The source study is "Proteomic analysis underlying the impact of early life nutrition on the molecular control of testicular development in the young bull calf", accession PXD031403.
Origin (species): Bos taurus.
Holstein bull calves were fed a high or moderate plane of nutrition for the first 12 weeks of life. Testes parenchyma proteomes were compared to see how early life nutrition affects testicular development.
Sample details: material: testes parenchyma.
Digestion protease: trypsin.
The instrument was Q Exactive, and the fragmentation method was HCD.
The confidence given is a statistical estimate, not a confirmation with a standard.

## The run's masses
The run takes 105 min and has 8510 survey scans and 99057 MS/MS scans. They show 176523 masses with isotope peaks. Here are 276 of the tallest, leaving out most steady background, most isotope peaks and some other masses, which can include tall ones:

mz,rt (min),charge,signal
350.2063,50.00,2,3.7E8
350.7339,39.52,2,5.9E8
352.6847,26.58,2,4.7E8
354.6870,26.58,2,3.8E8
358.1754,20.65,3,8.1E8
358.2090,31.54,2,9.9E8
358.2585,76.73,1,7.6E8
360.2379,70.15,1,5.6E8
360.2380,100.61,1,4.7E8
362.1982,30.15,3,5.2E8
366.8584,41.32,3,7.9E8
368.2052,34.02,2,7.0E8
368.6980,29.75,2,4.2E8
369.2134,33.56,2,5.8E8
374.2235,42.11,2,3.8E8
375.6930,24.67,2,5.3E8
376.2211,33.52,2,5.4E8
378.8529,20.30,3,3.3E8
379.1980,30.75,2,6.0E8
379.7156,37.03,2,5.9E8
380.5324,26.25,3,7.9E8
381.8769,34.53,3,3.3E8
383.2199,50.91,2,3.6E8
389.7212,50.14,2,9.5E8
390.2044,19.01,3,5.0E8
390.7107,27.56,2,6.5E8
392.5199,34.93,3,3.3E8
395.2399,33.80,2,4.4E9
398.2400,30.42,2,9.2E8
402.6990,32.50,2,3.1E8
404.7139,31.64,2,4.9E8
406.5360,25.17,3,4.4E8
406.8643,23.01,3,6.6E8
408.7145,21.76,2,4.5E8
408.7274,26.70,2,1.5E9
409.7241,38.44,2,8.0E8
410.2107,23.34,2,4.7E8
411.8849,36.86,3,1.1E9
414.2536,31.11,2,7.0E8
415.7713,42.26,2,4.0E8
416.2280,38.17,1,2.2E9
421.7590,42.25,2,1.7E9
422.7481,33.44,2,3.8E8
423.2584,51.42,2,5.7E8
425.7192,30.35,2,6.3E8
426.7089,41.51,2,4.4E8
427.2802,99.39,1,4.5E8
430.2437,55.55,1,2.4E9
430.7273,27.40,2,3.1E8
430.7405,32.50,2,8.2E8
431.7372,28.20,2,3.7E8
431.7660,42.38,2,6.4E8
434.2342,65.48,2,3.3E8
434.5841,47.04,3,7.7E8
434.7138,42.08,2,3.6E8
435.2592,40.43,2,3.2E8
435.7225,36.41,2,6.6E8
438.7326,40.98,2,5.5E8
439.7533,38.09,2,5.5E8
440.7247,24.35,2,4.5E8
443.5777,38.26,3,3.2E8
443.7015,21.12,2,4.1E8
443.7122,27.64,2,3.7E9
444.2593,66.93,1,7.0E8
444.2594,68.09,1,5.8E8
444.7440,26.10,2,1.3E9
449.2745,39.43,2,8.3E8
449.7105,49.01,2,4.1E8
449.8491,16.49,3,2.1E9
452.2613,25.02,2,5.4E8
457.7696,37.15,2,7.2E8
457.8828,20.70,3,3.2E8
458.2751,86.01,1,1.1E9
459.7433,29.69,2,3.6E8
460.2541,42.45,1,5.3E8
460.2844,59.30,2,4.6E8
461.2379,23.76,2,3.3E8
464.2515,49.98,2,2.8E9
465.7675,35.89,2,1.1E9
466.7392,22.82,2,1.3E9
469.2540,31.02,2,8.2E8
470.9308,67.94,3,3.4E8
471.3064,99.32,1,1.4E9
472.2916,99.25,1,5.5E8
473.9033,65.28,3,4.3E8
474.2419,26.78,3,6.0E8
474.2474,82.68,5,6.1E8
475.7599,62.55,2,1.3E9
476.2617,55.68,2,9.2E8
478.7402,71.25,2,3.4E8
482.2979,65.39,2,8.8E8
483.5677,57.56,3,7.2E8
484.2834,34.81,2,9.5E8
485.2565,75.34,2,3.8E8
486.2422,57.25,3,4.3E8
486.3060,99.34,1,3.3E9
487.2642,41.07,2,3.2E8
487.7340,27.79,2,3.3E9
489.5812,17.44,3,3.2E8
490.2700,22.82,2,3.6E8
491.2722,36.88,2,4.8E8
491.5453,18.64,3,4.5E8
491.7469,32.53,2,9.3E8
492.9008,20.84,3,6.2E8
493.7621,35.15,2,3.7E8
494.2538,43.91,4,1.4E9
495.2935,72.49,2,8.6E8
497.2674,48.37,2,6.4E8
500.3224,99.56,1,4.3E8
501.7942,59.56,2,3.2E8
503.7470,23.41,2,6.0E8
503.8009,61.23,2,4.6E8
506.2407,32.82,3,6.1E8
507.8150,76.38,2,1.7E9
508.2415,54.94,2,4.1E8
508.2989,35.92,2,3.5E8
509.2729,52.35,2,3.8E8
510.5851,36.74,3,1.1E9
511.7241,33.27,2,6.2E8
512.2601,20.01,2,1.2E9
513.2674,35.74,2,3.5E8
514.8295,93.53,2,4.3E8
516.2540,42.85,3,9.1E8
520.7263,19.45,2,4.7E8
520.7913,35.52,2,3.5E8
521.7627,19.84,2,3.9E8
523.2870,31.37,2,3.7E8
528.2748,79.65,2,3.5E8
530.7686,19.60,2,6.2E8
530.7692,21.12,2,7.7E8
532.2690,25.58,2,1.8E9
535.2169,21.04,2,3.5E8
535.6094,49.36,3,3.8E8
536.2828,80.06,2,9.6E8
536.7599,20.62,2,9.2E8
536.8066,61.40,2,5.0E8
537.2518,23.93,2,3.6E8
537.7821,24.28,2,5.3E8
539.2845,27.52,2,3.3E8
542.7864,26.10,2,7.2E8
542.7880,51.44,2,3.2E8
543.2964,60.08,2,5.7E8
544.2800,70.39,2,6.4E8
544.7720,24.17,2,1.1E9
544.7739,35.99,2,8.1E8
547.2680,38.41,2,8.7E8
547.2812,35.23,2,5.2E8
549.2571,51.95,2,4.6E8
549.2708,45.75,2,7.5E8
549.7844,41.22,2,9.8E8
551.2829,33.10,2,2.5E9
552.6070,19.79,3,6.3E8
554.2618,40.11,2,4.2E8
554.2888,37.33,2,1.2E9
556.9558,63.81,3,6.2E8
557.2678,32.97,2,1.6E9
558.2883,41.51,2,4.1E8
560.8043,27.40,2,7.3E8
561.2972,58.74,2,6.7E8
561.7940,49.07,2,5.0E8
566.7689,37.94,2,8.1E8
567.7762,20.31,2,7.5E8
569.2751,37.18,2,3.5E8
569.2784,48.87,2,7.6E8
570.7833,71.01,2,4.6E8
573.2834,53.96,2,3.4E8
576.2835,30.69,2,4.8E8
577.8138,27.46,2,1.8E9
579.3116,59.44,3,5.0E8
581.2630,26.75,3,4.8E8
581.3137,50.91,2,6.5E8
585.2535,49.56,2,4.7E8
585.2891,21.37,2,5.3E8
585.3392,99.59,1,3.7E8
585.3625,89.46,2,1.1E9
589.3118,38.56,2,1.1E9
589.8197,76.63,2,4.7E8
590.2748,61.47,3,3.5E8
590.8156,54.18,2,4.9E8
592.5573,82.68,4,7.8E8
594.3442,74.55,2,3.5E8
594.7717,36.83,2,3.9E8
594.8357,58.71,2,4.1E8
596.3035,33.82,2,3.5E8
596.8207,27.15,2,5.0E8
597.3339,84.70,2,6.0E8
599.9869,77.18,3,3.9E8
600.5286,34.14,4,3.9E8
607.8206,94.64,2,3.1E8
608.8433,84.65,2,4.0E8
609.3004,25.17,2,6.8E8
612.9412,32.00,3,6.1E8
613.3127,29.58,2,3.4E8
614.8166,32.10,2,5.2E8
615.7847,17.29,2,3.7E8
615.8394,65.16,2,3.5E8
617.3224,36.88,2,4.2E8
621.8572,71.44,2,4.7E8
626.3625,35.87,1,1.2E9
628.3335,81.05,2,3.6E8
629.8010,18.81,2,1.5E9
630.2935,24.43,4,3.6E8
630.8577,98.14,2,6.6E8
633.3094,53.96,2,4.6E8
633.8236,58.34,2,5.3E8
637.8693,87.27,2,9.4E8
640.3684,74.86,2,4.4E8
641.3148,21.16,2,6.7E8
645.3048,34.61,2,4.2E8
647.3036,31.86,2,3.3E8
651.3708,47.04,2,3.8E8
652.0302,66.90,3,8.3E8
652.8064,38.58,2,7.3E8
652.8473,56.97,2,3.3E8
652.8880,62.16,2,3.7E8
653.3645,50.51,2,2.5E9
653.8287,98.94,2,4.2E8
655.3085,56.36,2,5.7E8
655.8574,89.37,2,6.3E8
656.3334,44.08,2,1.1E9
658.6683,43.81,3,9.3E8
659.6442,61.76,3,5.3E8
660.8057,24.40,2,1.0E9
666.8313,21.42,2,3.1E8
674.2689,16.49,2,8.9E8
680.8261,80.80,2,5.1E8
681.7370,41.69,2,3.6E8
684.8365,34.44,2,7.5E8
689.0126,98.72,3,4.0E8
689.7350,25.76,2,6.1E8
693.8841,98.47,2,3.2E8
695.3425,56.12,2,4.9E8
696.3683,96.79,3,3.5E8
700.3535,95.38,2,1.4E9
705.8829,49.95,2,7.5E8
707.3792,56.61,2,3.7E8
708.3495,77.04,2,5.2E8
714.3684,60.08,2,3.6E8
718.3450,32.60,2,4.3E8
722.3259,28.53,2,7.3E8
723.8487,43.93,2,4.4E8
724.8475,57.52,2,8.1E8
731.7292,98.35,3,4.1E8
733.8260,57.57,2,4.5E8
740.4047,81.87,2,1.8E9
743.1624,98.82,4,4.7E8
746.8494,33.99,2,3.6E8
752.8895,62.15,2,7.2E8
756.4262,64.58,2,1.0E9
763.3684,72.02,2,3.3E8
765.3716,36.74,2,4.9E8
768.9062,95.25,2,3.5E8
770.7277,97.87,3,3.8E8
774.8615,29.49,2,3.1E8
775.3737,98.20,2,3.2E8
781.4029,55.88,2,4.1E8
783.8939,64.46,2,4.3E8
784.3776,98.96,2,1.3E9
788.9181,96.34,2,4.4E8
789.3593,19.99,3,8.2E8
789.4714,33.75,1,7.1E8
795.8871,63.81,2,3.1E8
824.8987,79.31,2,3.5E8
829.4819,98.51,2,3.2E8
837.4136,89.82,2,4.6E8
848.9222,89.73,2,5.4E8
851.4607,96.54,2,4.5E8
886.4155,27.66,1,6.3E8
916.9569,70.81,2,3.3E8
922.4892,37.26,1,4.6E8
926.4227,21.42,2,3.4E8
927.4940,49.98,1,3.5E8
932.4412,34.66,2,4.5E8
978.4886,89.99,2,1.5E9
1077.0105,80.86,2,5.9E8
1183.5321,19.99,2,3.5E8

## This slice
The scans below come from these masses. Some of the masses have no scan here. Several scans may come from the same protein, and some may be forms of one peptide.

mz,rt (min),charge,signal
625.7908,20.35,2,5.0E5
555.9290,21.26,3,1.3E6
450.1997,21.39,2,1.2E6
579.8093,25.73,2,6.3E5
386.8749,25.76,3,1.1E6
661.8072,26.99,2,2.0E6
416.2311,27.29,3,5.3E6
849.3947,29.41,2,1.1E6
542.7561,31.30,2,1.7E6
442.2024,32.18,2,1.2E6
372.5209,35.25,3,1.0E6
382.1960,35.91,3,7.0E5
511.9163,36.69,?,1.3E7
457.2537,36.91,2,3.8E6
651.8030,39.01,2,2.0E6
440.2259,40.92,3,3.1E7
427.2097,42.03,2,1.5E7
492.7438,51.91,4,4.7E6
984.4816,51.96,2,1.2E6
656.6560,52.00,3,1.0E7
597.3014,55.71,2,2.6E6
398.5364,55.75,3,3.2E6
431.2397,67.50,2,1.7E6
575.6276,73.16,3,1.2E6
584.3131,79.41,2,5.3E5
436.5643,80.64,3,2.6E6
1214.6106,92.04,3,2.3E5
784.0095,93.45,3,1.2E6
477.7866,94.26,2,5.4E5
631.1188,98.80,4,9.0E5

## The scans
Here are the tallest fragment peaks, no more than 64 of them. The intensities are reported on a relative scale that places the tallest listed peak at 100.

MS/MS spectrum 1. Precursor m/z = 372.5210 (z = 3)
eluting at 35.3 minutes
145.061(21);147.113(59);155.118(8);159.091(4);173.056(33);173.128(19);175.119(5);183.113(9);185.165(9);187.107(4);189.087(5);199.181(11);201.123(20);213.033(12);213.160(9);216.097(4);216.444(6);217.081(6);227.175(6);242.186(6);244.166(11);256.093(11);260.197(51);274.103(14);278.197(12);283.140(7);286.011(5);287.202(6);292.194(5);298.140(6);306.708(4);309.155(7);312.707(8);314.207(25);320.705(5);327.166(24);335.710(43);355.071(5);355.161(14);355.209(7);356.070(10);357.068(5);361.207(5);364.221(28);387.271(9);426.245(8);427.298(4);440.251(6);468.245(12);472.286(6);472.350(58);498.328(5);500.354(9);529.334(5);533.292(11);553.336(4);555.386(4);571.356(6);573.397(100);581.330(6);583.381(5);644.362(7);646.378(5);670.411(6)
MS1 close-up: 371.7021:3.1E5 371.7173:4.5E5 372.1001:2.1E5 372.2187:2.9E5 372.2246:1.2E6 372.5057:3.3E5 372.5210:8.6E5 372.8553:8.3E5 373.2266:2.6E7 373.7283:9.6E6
Assigned peaks: -
Best hit: not identified

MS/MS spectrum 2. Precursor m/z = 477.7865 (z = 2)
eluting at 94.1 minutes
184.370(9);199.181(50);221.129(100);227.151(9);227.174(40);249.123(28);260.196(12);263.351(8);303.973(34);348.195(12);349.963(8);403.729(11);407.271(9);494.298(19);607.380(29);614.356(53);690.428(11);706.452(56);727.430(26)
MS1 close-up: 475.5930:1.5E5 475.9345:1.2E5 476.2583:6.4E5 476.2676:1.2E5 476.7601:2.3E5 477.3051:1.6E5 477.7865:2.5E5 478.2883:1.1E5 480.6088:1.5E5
Assigned peaks: a2+ 221.13 | b2+ 249.12 | y2+ 260.20 | b3+ 348.20 | y3+ 407.27 | y4+ 494.30 | y5+ 607.38 | y6+ 706.45
Best hit: TFVLSFIK (confident)
Source protein: Vitamin K-dependent protein C (PROC, P00745)

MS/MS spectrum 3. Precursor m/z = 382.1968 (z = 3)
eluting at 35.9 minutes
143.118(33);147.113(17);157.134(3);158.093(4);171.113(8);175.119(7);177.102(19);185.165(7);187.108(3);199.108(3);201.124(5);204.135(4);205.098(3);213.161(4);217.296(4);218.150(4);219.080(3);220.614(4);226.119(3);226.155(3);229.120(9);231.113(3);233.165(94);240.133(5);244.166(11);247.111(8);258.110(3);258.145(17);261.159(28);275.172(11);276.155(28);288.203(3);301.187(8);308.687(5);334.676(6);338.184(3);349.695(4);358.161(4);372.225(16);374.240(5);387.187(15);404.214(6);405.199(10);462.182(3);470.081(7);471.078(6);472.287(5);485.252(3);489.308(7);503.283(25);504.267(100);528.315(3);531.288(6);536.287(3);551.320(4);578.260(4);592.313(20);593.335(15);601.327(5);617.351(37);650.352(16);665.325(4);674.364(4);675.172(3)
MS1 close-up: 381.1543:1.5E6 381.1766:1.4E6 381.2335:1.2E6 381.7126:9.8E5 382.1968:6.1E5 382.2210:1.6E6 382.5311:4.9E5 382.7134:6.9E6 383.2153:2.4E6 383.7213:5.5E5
Assigned peaks: y1-NH3+ 158.09 | y1+ 175.12 | y6++ 334.68 | y5+ 531.29
Best hit: YDVVHAVGER (fairly confident)
Source protein: KIAA1671 (KIAA1671, E1BC55)

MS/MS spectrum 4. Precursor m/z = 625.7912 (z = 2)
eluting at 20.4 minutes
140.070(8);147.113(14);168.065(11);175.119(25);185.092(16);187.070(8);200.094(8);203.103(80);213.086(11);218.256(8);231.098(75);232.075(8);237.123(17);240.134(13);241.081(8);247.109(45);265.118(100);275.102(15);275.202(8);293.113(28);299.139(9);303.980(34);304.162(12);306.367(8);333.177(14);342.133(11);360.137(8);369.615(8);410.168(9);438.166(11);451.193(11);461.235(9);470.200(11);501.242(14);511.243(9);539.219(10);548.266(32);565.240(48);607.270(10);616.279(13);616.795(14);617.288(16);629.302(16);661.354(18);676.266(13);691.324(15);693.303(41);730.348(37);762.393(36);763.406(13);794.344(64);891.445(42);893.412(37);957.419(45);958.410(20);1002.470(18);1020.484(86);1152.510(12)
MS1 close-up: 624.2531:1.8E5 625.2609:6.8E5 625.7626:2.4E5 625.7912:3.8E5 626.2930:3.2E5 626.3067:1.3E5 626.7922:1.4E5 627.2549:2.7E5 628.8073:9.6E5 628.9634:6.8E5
Assigned peaks: y1+ 147.11 | internal GE 187.07 | a2+ 203.10 | b2-H2O+ 213.09 | b2+ 231.10 | y3+ 333.18 | b3-H2O+ 342.13 | b3+ 360.14 | y4+ 461.24 | y5+ 548.27 | y6+ 661.35 | y7+ 762.39 | y8+ 891.45 | b9-H2O+ 957.42 | b9-NH3+ 958.41 | y9-H2O+ 1002.47 | y9+ 1020.48
Best hit: TEEETLSQGEK (confident)
Source protein: Gap junction gamma-3 protein (GJC3, A3KN25)

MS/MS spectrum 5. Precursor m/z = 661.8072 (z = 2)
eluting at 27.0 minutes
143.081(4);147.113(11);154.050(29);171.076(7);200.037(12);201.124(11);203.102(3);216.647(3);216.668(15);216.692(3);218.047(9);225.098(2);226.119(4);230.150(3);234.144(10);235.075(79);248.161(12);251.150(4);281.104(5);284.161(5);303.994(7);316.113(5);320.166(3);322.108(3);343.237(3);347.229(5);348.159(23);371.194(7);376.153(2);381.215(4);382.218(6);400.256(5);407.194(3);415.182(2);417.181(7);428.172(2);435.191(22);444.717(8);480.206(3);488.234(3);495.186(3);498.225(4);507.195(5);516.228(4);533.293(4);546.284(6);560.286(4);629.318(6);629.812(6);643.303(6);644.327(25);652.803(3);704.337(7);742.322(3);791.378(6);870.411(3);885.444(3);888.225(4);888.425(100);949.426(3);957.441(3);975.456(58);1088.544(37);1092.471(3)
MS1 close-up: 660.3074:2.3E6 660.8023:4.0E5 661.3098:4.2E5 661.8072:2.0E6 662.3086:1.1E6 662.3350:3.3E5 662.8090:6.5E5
Assigned peaks: y1+ 147.11 | b2-CH4SO+ 171.08 | internal IS 201.12 | b2+ 235.08 | b3-CH4SO+ 284.16 | a3+ 320.17 | y3+ 343.24 | b3+ 348.16 | b4-CH4SO+ 371.19 | y4+ 400.26 | a4+ 407.19 | b4-H2O+ 417.18 | b4+ 435.19 | y9++ 444.72 | y10++ 488.23 | y5+ 560.29 | p-CH4SO++ 629.81 | p-H2O++ 652.80 | y7+ 704.34 | y8+ 791.38 | y9-H2O+ 870.41 | y9+ 888.43 | y10-H2O+ 957.44 | y10+ 975.46 | y11+ 1088.54
Best hit: SM[Oxidation]ISPSGSC[Carbamidomethyl]GPVK (confident)
Source protein: General transcription factor II-I (GTF2I, A7MB80)

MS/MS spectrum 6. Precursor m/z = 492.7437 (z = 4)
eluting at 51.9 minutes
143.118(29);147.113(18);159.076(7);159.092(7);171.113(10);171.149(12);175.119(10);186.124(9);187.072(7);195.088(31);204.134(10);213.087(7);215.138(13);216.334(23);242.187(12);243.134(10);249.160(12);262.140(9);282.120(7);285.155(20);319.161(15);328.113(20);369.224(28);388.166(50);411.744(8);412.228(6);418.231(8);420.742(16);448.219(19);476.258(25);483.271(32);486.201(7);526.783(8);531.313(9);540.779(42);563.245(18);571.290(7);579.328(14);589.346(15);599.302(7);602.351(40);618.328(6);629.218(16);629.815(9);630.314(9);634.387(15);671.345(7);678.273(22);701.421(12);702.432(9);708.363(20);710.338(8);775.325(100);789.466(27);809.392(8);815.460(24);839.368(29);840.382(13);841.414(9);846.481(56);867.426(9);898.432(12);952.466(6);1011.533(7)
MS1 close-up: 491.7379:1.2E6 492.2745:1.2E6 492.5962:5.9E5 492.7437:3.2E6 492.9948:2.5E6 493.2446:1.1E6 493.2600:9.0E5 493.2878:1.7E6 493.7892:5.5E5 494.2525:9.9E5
Assigned peaks: y1+ 147.11 | imm. W 159.09 | b2+ 242.19 | y2+ 262.14 | internal PDD 328.11 | y6++ 388.17 | b7++ 412.23 | y3+ 448.22 | b8++ 476.26 | b9++ 540.78 | y4+ 563.25 | internal PDDWD 629.22 | y5+ 678.27 | y6+ 775.33
Best hit: IKPHLM[Oxidation]SQELPDDWDK (confident)
Source protein: Protein disulfide-isomerase (P4HB, P05307)
Another precursor seems to contribute: HGSLGFLPR (2+), giving y1+ 175.12 | b2+ 195.09 | b3+ 282.12 | y5+ 589.35 | y6+ 702.43 | y7+ 789.47 | y8+ 846.48

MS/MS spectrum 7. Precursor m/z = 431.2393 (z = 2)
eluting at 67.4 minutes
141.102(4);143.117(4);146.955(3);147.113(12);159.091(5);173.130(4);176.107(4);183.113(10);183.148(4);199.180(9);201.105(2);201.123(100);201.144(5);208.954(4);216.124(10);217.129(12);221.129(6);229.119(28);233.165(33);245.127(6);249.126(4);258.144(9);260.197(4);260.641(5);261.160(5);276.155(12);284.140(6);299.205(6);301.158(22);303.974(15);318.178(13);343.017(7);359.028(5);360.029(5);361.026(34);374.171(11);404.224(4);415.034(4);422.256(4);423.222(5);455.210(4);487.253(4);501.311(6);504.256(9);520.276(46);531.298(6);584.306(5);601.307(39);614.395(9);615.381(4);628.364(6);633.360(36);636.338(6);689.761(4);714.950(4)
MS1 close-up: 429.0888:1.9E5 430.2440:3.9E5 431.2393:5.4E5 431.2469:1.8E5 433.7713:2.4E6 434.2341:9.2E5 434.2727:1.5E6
Assigned peaks: y1+ 147.11 | a2+ 201.12 | b2+ 229.12 | internal PF 245.13 | y2-H2O+ 258.14 | y4++ 260.64 | y2+ 276.16 | internal PFE 374.17 | y3+ 423.22 | internal LPFE 487.25 | y4+ 520.28 | y5+ 633.36
Best hit: DILPFEK (leaning)
Source protein: SAFB-like transcription modulator (SLTM, A0A3Q1NB02), if the peptide is right

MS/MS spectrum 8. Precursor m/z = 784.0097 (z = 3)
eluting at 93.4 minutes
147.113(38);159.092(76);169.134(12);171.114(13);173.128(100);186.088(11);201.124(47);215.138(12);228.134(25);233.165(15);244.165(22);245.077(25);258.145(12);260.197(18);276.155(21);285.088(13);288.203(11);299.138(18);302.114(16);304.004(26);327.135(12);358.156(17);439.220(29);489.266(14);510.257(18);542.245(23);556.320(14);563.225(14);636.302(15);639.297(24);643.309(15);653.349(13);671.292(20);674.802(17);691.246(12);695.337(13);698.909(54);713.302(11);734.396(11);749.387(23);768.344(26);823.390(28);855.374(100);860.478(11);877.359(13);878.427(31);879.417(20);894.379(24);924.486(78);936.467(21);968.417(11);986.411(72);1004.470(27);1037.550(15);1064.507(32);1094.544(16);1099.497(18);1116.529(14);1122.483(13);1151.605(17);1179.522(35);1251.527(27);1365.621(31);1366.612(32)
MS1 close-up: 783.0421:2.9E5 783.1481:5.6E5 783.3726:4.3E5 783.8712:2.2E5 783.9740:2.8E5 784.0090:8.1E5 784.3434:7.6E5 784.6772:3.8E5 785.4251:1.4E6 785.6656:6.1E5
Assigned peaks: y1+ 147.11 | y2-H2O+ 258.15 | y2+ 276.16 | internal SNP 299.14 | y3+ 439.22 | y4+ 510.26 | internal PSELD 542.25 | b5-H2O+ 563.23 | y5+ 639.30 | internal PSELDE 671.29 | y6+ 768.34 | y7+ 855.37 | b8+ 894.38 | y8-H2O+ 968.42 | y8+ 986.41 | y9+ 1099.50 | b10+ 1122.48 | b11+ 1251.53
Best hit: MTFSNPSELDELMSEEAYEK (confident)
Source protein: Glycine cleavage system H protein, mitochondrial (GCSH, P20821)

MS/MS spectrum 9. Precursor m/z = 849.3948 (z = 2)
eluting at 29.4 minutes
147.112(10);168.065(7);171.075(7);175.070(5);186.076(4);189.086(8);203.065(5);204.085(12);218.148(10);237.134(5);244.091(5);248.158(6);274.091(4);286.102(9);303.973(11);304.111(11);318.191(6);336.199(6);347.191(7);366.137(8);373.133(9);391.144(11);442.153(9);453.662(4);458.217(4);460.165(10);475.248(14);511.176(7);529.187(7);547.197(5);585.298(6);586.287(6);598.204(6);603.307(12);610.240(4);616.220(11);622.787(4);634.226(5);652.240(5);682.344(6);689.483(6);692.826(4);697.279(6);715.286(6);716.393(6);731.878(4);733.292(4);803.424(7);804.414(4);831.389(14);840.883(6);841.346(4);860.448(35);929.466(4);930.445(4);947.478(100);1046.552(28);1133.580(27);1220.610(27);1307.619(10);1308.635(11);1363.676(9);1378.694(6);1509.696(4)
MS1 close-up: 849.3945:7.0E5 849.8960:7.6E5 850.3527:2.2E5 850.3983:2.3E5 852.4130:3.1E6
Assigned peaks: y1+ 147.11 | b2-H2O+ 171.08 | internal SS 175.07 | b2+ 189.09 | internal DS 203.07 | y2+ 218.15 | b3-H2O+ 286.10 | b3+ 304.11 | y3+ 347.19 | b4-H2O+ 373.13 | b4+ 391.14 | y4-NH3+ 458.22 | b5-H2O+ 460.17 | y4+ 475.25 | b6-H2O+ 547.20 | y5-H2O+ 585.30 | y5-NH3+ 586.29 | y5+ 603.31 | b7-H2O+ 634.23 | b7+ 652.24 | y6+ 716.39 | b8-H2O+ 733.29 | y7+ 803.42 | p-NH3++ 840.88 | y8+ 860.45 | y9-H2O+ 929.47 | y9-NH3+ 930.45 | y9+ 947.48 | y10+ 1046.55 | y11+ 1133.58 | y12+ 1220.61 | y13+ 1307.62 | y15+ 1509.70
Best hit: STDSSSSVSGSLQQEAK (confident)
Source protein: Caspase activity and apoptosis inhibitor 1 (CAAP1, Q2T9W9)

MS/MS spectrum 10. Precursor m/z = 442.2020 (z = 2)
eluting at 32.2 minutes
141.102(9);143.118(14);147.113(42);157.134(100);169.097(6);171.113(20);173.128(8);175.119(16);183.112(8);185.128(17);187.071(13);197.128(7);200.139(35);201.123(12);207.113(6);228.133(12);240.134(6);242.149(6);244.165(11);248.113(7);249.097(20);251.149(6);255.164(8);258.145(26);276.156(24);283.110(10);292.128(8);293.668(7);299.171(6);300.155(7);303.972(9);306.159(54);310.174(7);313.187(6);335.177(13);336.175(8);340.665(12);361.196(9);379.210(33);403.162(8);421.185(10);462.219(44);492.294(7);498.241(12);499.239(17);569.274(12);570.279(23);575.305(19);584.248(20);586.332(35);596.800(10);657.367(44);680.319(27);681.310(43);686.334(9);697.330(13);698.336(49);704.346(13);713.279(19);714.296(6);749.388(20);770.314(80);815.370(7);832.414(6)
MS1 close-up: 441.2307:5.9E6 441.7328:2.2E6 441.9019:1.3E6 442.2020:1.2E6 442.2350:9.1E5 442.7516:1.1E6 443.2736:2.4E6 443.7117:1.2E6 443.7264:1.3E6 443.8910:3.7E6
Assigned peaks: a2+ 143.12 | b2+ 171.11 | y1+ 175.12 | b3+ 300.16 | y2+ 306.16 | y3+ 421.19 | y4+ 584.25 | y6+ 770.31
Best hit: LGEYDMR (confident)
Source protein: Vitamin K-dependent protein C (PROC, P00745)
Another precursor seems to contribute: LQHIQELGEEK (3+), giving y1+ 147.11 | b2+ 242.15 | y2+ 276.16 | b3+ 379.21 | y4+ 462.22 | b4+ 492.29 | y5+ 575.31 | y6+ 704.35 | b6+ 749.39

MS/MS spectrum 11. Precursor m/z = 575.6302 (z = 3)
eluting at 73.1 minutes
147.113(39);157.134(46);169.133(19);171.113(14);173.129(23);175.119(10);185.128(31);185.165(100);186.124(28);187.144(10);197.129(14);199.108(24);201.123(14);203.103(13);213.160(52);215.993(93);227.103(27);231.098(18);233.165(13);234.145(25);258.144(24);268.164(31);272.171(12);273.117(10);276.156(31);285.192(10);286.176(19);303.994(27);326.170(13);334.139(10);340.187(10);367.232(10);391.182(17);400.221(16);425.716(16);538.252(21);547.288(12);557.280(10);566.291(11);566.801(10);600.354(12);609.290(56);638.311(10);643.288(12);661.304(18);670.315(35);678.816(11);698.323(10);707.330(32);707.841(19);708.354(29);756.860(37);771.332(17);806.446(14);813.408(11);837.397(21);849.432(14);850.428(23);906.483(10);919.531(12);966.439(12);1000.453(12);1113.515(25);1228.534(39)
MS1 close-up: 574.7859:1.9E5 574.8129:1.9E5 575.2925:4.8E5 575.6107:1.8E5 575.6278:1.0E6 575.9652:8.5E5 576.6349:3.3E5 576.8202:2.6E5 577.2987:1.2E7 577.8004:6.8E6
Assigned peaks: y1+ 147.11 | internal VA 171.11 | a2+ 185.17 | internal GK 186.12 | b2+ 213.16 | y2-H2O+ 258.14 | y2+ 276.16 | internal VGK 285.19 | internal AFD 334.14 | y3+ 391.18 | internal VGKN[Deamidated] 400.22 | y4+ 538.25 | y5+ 609.29 | y11-NH3++ 670.32 | y11++ 678.82 | y12-H2O++ 698.32 | y12++ 707.33 | y6+ 708.35 | y13++ 756.86 | y14++ 813.41 | y7+ 837.40 | y8+ 966.44 | y9+ 1113.52 | y10+ 1228.53
Best hit: VLVGKN[Deamidated]FEEVAFDEK (confident)
Source protein: Protein disulfide-isomerase (P4HB, P05307)

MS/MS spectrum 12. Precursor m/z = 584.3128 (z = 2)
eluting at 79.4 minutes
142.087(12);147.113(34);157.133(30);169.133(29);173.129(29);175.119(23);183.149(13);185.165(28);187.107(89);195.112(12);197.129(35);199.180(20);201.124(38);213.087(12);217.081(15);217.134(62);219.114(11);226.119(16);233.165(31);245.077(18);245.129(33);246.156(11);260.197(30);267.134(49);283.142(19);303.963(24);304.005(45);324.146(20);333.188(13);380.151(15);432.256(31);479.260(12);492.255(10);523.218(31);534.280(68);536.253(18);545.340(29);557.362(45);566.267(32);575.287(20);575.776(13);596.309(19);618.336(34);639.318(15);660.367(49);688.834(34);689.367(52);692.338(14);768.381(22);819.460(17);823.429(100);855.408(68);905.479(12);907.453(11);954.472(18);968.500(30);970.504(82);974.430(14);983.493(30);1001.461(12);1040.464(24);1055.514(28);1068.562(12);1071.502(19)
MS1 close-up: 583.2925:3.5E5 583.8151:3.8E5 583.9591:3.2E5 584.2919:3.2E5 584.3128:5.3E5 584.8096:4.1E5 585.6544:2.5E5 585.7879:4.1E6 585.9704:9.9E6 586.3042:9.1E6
Assigned peaks: a2+ 169.13 | y1+ 175.12 | b2+ 197.13 | y2+ 246.16 | y3+ 333.19 | y4+ 432.26 | internal PFYD 523.22 | y9++ 534.28 | y5+ 545.34 | y6+ 660.37 | y7+ 823.43 | y8+ 970.50
Best hit: VPFYDLVSAR picked at isotope +1 (fairly confident)
Source protein: Cytohesin 4 (CYTH4, F1N082)

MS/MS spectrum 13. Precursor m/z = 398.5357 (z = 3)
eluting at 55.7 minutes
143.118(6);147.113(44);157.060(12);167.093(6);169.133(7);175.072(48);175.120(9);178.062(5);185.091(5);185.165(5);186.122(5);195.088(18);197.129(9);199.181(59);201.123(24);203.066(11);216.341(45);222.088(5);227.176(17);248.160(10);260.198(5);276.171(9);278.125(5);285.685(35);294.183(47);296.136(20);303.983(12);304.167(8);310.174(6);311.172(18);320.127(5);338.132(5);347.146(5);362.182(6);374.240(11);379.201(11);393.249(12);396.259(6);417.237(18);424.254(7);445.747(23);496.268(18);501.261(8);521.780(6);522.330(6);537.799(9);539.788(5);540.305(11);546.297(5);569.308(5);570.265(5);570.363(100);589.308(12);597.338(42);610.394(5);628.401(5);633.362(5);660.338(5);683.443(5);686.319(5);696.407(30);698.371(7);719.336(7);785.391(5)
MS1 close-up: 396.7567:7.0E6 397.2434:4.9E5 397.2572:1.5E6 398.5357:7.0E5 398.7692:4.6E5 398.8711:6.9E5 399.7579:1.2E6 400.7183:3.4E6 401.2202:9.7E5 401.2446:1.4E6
Assigned peaks: y1+ 147.11 | a2+ 175.07 | y3++ 197.13 | b2+ 203.07 | y2-H2O+ 276.17 | internal TGH-H2O 278.13 | y2+ 294.18 | internal TGH 296.14 | internal VGF 304.17 | y3+ 393.25 | y7++ 417.24 | y8++ 445.75 | y9++ 496.27 | y10++ 539.79 | y5+ 597.34 | y6+ 696.41
Best hit: DSTGHVGFVFK (confident)
Source protein: Syndecan binding protein (SDCBP, A0AAA9SP21)

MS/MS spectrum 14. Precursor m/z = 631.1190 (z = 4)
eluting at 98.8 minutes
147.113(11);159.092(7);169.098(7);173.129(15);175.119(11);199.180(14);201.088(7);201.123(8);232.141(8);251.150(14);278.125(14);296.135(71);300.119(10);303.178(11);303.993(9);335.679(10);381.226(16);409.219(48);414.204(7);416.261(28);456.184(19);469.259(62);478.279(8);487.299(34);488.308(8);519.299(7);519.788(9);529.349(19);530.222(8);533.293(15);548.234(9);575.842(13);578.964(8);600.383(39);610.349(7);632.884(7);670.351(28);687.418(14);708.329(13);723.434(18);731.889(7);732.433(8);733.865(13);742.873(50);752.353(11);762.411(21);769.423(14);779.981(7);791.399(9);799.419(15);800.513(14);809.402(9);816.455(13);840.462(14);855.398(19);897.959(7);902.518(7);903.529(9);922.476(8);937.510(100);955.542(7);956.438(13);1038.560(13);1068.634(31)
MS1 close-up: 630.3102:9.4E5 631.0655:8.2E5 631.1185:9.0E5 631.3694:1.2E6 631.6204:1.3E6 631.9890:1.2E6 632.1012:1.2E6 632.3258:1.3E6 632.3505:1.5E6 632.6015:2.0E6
Assigned peaks: y1+ 175.12 | a2+ 199.18 | y2+ 303.18 | y3+ 416.26 | y4+ 487.30 | b10++ 575.84 | y5+ 600.38 | y6+ 687.42 | b13-H2O++ 723.43 | b14-H2O++ 779.98 | y7+ 816.46
Best hit: LLPLHHLPTQLLSIEESLALQR (fairly confident)
Source protein: DNA-directed RNA polymerase II subunit GRINL1A (POLR2M, Q17QE3)

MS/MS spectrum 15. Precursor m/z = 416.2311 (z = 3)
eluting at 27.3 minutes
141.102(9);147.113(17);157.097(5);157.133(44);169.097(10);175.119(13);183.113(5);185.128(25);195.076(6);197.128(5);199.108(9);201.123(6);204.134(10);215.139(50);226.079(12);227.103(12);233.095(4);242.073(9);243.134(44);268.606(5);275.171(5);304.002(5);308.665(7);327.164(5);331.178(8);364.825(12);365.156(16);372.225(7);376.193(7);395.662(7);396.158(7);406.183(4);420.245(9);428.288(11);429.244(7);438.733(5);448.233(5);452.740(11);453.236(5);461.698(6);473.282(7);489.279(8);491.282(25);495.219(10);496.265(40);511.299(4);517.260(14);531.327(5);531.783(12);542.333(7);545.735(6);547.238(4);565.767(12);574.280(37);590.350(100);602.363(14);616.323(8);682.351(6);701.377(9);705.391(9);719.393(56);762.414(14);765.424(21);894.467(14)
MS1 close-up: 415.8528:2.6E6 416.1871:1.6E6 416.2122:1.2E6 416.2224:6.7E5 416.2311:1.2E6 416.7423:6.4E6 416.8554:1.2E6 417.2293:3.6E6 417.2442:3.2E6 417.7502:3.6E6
Assigned peaks: y1+ 147.11 | a2+ 157.13 | b2+ 185.13 | y2+ 204.13 | y3+ 275.17 | y9+++ 331.18 | y8-H2O++ 438.73 | y9++ 496.27 | y5+ 531.33 | y10++ 531.78 | y6+ 602.36 | y7+ 765.42 | y8+ 894.47
Best hit: ALAPEYAK[Carbamidomethyl]AAGK (leaning)
Source protein: Protein disulfide-isomerase (P4HB, P05307), if the peptide is right

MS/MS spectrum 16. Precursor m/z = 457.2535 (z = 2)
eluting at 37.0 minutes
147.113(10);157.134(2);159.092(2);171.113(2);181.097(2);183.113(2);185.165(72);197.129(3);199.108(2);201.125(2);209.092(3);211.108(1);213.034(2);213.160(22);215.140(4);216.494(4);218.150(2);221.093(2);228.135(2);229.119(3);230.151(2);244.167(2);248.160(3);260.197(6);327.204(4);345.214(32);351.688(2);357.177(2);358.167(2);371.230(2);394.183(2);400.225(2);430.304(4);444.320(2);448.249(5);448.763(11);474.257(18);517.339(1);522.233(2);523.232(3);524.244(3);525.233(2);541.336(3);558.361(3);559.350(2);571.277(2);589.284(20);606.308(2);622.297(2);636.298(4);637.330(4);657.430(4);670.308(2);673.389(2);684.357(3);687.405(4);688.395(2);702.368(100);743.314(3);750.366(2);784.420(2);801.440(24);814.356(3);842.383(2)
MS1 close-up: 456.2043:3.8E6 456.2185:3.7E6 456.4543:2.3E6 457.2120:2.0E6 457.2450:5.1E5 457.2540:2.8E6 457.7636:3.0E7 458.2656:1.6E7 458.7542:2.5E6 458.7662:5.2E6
Assigned peaks: y1+ 147.11 | b2-NH3+ 209.09 | y2+ 260.20 | y3-H2O+ 371.23 | p-H2O++ 448.25 | y5-H2O+ 541.34 | y5+ 559.35 | b6-H2O+ 636.30 | y6+ 688.40 | b7-NH3+ 750.37
Best hit: QPEGLELK (leaning)
Source protein: Caspase activity and apoptosis inhibitor 1 (CAAP1, Q2T9W9), if the peptide is right
Another precursor seems to contribute: LVIDEPTK (2+), giving b2+ 213.16 | y2+ 248.16 | y3+ 345.21 | y4+ 474.26 | y5+ 589.28 | y6+ 702.37 | y7+ 801.44

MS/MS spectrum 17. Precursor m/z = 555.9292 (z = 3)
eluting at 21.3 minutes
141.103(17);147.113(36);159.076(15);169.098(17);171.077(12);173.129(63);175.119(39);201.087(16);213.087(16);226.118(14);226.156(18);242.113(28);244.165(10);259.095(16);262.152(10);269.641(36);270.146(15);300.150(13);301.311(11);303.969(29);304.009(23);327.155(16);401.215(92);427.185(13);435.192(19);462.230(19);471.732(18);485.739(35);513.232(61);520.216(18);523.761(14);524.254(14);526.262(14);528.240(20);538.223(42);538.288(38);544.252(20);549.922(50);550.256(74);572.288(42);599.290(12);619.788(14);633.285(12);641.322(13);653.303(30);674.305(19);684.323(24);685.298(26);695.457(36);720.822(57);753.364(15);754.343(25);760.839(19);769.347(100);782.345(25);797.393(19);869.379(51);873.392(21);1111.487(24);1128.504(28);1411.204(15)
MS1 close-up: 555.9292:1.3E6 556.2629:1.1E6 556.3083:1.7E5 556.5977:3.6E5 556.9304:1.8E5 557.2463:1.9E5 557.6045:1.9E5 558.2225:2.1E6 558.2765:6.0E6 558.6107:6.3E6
Assigned peaks: internal PA-CO 141.10 | internal PA 169.10 | y1+ 175.12 | internal AE 201.09 | b2+ 226.16 | internal EE 259.10 | y4++ 269.64 | y5++ 327.16 | y3+ 401.22 | internal PAEE 427.19 | y7++ 435.19 | y13+++ 513.23 | p-H2O+++ 549.92 | p-NH3+++ 550.26 | b11++ 633.29 | y5+ 653.30 | b6+ 684.32 | y11++ 685.30 | y12++ 720.82 | y13-NH3++ 760.84 | y13++ 769.35 | y6+ 782.35 | y7+ 869.38 | b10+ 1128.50
Best hit: KPAEEELSEDHPER (confident)
Source protein: Calmin (CLMN, A0A3Q1M7W6)

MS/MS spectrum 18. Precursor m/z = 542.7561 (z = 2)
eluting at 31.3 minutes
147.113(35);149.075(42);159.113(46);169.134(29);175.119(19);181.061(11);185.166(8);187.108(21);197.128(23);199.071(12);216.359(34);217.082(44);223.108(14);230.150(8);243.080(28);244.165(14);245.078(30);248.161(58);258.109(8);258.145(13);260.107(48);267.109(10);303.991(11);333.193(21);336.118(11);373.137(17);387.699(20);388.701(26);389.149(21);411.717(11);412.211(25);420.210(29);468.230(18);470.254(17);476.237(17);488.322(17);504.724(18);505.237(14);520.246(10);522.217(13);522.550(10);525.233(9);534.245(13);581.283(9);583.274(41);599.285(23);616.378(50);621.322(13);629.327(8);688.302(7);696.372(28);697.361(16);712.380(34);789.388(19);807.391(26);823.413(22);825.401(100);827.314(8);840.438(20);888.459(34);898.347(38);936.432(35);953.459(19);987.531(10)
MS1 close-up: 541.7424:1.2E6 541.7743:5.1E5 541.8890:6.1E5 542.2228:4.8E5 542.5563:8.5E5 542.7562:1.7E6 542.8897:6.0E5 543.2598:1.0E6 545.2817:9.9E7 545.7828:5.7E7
Assigned peaks: y1+ 147.11 | a2+ 217.08 | b2+ 245.08 | y2+ 333.19 | b3+ 373.14 | y6-H2O++ 411.72 | y6-NH3++ 412.21 | y3+ 470.25 | y7-H2O++ 476.24 | p-NH3++ 534.25 | y4-H2O+ 581.28 | y5+ 712.38 | y6-NH3+ 823.41 | y6+ 840.44
Best hit: DEQIEHWK (fairly confident)
Source protein: Lysine-specific histone demethylase (KDM1A, F1MBS5)
Another precursor seems to contribute: MQELYGDTK (2+), giving y2+ 248.16 | b2+ 260.11 | b3+ 389.15 | y4+ 420.21 | y5+ 583.27 | y7+ 825.40 | y8+ 953.46

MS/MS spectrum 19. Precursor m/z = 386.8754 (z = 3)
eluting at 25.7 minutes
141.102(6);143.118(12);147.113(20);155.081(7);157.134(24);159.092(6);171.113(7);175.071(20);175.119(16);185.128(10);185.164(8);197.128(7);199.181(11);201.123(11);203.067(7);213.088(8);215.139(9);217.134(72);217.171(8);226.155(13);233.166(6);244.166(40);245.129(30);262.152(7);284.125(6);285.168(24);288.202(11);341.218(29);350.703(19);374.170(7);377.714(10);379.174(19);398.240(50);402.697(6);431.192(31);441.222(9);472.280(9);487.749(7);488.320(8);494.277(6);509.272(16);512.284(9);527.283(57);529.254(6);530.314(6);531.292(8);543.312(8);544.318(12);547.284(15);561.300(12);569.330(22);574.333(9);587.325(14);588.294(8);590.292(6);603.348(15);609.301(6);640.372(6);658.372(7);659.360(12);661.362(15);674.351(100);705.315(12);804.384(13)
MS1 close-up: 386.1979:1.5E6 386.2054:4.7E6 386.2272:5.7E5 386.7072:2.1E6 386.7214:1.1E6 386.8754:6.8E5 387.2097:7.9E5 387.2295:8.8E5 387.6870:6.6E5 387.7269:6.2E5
Assigned peaks: y1+ 147.11 | a2+ 157.13 | b2+ 185.13 | y7++ 402.70 | y9++ 487.75 | b6+ 569.33 | y5+ 590.29 | y6+ 705.32 | y7+ 804.38
Best hit: AIAVVDGDRDK (fairly confident)
Source protein: DNA-directed RNA polymerase II subunit GRINL1A (POLR2M, Q17QE3)

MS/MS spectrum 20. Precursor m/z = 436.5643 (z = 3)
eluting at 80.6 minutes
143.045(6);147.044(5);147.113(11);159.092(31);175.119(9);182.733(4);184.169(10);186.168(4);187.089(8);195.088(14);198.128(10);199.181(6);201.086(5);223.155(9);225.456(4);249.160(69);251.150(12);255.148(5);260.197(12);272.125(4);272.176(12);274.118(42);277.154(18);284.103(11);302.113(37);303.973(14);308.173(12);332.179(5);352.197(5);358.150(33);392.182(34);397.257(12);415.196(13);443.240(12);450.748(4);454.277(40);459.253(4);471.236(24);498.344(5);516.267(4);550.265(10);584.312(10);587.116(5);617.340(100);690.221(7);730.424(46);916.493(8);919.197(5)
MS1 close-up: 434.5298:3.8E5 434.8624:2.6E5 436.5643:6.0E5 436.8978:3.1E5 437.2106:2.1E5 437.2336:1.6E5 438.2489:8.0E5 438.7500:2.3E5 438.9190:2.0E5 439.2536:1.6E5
Assigned peaks: y1+ 147.11 | imm. W 159.09 | internal GH 195.09 | internal HI-CO 223.16 | a2+ 249.16 | internal HI 251.15 | y2+ 260.20 | internal DW-CO 274.12 | b2+ 277.15 | internal DW 302.11 | internal GHI 308.17 | internal YGH 358.15 | b3+ 392.18 | y3+ 397.26 | internal LDW 415.20 | y4+ 454.28 | internal IYGH 471.24 | y8++ 516.27 | y5+ 617.34 | y6+ 730.42
Best hit: YLDWIYGHIK (confident)
Source protein: Vitamin K-dependent protein C (PROC, P00745)

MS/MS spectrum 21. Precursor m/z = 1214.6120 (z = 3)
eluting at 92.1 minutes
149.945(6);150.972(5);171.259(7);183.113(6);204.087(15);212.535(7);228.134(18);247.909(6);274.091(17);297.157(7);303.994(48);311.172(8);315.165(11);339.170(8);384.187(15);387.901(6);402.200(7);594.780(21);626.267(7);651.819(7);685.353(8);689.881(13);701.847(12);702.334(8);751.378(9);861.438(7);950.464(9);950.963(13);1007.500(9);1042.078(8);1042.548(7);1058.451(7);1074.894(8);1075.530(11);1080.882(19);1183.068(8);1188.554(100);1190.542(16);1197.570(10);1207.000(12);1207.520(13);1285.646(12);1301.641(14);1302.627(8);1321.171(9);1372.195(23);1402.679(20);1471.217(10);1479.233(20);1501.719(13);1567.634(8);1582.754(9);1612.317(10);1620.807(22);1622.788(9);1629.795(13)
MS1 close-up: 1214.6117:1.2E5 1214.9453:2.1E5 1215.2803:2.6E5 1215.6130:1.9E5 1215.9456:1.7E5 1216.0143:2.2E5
Assigned peaks: b2+ 228.13 | b3-H2O+ 297.16 | b3+ 315.17 | b4-H2O+ 384.19 | b4+ 402.20 | y10++ 594.78 | b7+ 685.35 | y12++ 701.85 | y13++ 751.38 | y7+ 861.44 | y10+ 1188.55 | y23++ 1285.65 | y11+ 1301.64 | y24++ 1321.17 | y12+ 1402.68 | y27++ 1479.23 | y13+ 1501.72 | y30-NH3++ 1612.32 | y30++ 1620.81 | y14+ 1629.80
Best hit: INSSPSVNTTASGVEDLNIIQVTIPDDDNERLSK (fairly confident)
Source protein: General transcription factor II-I (GTF2I, A7MB80)

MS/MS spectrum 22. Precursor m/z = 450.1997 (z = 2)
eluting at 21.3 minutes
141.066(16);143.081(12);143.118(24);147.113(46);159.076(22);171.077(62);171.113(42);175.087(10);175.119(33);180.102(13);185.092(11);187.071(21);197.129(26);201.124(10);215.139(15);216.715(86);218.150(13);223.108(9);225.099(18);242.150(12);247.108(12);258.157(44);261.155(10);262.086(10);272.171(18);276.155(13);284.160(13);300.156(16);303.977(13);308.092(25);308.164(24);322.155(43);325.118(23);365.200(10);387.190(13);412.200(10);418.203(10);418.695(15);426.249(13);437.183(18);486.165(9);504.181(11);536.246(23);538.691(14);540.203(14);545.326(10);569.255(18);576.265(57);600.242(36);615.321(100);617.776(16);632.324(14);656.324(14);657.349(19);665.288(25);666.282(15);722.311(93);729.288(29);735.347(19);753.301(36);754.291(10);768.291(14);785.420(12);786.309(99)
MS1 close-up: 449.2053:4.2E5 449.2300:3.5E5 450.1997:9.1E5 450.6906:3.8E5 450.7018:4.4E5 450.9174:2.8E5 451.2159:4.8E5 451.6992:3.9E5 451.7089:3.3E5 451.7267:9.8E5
Compared with scan 10, the neutral mass is about 16.00 Da heavier. Shared peaks include scan 10's b2+, b3+ and y1+. Moved by the same mass: scan 10's y2+ to 322.16, y3+ to 437.18, y4+ to 600.24, y6+ to 786.31.
Assigned peaks: a2+ 143.12 | b2+ 171.11 | y1+ 175.12 | y2-CH4SO+ 258.16 | b3+ 300.16 | y2+ 322.16 | p-CH4SO++ 418.20 | y3+ 437.18 | y4-CH4SO+ 536.25 | y4+ 600.24 | y5-CH4SO+ 665.29 | y6-CH4SO+ 722.31 | y5+ 729.29 | y6+ 786.31
Best hit: LGEYDM[Oxidation]R (confident)
Source protein: Vitamin K-dependent protein C (PROC, P00745)

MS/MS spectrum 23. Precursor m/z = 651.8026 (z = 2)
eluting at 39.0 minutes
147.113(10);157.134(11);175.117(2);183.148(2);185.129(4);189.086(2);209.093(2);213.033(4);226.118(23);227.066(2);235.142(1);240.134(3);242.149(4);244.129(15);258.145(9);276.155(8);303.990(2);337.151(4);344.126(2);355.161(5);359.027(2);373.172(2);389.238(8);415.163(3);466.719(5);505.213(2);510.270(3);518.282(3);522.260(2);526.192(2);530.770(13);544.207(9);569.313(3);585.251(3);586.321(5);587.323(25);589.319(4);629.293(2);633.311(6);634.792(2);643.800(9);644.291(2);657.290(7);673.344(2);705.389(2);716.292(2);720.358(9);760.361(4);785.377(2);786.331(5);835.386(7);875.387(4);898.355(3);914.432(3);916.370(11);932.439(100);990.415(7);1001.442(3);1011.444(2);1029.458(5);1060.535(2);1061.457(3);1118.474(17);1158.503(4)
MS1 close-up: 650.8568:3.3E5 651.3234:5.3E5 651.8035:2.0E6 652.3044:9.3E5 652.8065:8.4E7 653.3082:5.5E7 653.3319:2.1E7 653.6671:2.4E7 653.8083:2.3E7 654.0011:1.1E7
Assigned peaks: a2+ 157.13 | y1+ 175.12 | b2+ 185.13 | b3+ 242.15 | y4+ 510.27 | y6+ 760.36 | y7+ 875.39 | y8+ 990.42 | y9+ 1061.46 | y10+ 1118.47
Best hit: ALGADDSYYTAR (fairly confident)
Source protein: Tyrosine-protein kinase ZAP-70 (ZAP70, A0AAA9S9Y6)

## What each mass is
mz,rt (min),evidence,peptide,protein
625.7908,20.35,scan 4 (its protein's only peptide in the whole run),TEEETLSQGEK,GJC3 (rests on one peptide)
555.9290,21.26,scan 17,KPAEEELSEDHPER,CLMN
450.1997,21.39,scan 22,LGEYDM[Oxidation]R,PROC
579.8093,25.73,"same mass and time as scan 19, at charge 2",AIAVVDGDRDK,POLR2M
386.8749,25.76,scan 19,AIAVVDGDRDK,POLR2M
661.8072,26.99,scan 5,SM[Oxidation]ISPSGSC[Carbamidomethyl]GPVK,GTF2I
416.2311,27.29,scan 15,ALAPEYAK[Carbamidomethyl]AAGK (uncertain),"P4HB, if the peptide is right"
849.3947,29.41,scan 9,STDSSSSVSGSLQQEAK,CAAP1
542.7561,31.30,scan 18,DEQIEHWK,KDM1A
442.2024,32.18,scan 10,LGEYDMR,PROC
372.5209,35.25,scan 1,unlabelled,-
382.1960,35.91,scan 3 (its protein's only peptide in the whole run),YDVVHAVGER,KIAA1671 (E1BC55) (rests on one peptide)
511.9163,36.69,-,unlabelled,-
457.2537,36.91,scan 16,QPEGLELK (uncertain),"CAAP1, if the peptide is right"
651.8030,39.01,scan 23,ALGADDSYYTAR,ZAP70
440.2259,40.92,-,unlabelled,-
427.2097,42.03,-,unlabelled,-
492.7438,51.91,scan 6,IKPHLM[Oxidation]SQELPDDWDK,P4HB
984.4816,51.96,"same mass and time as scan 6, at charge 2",IKPHLM[Oxidation]SQELPDDWDK,P4HB
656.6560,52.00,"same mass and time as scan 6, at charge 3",IKPHLM[Oxidation]SQELPDDWDK,P4HB
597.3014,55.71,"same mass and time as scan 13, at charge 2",DSTGHVGFVFK,SDCBP
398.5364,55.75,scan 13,DSTGHVGFVFK,SDCBP
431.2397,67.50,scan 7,DILPFEK (uncertain),"SLTM, if the peptide is right"
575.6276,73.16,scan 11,VLVGKN[Deamidated]FEEVAFDEK,P4HB
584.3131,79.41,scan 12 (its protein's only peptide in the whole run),VPFYDLVSAR picked at isotope +1,CYTH4 (rests on one peptide)
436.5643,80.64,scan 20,YLDWIYGHIK,PROC
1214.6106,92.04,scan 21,INSSPSVNTTASGVEDLNIIQVTIPDDDNERLSK,GTF2I
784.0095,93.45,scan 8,MTFSNPSELDELMSEEAYEK,GCSH
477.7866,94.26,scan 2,TFVLSFIK,PROC
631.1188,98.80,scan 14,LLPLHHLPTQLLSIEESLALQR,POLR2M

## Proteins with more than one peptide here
- Scans 2, 10, 20 and 22: 3 peptides of Vitamin K-dependent protein C (PROC, P00745). These scans cover residues 264-270, 352-359 and 436-445 of its 456 residues.
- Scans 5 and 21: 2 peptides of General transcription factor II-I (GTF2I, A7MB80). These scans cover residues 207-219 and 808-841 of its 978 residues.
- Scans 6 and 11: 2 peptides of Protein disulfide-isomerase (P4HB, P05307). These scans cover residues 353-368 and 373-387 of its 510 residues. Scan 15 may belong here too.
- Scans 14 and 19: 2 peptides of DNA-directed RNA polymerase II subunit GRINL1A (POLR2M, Q17QE3). These scans cover residues 88-98 and 294-315 of its 370 residues.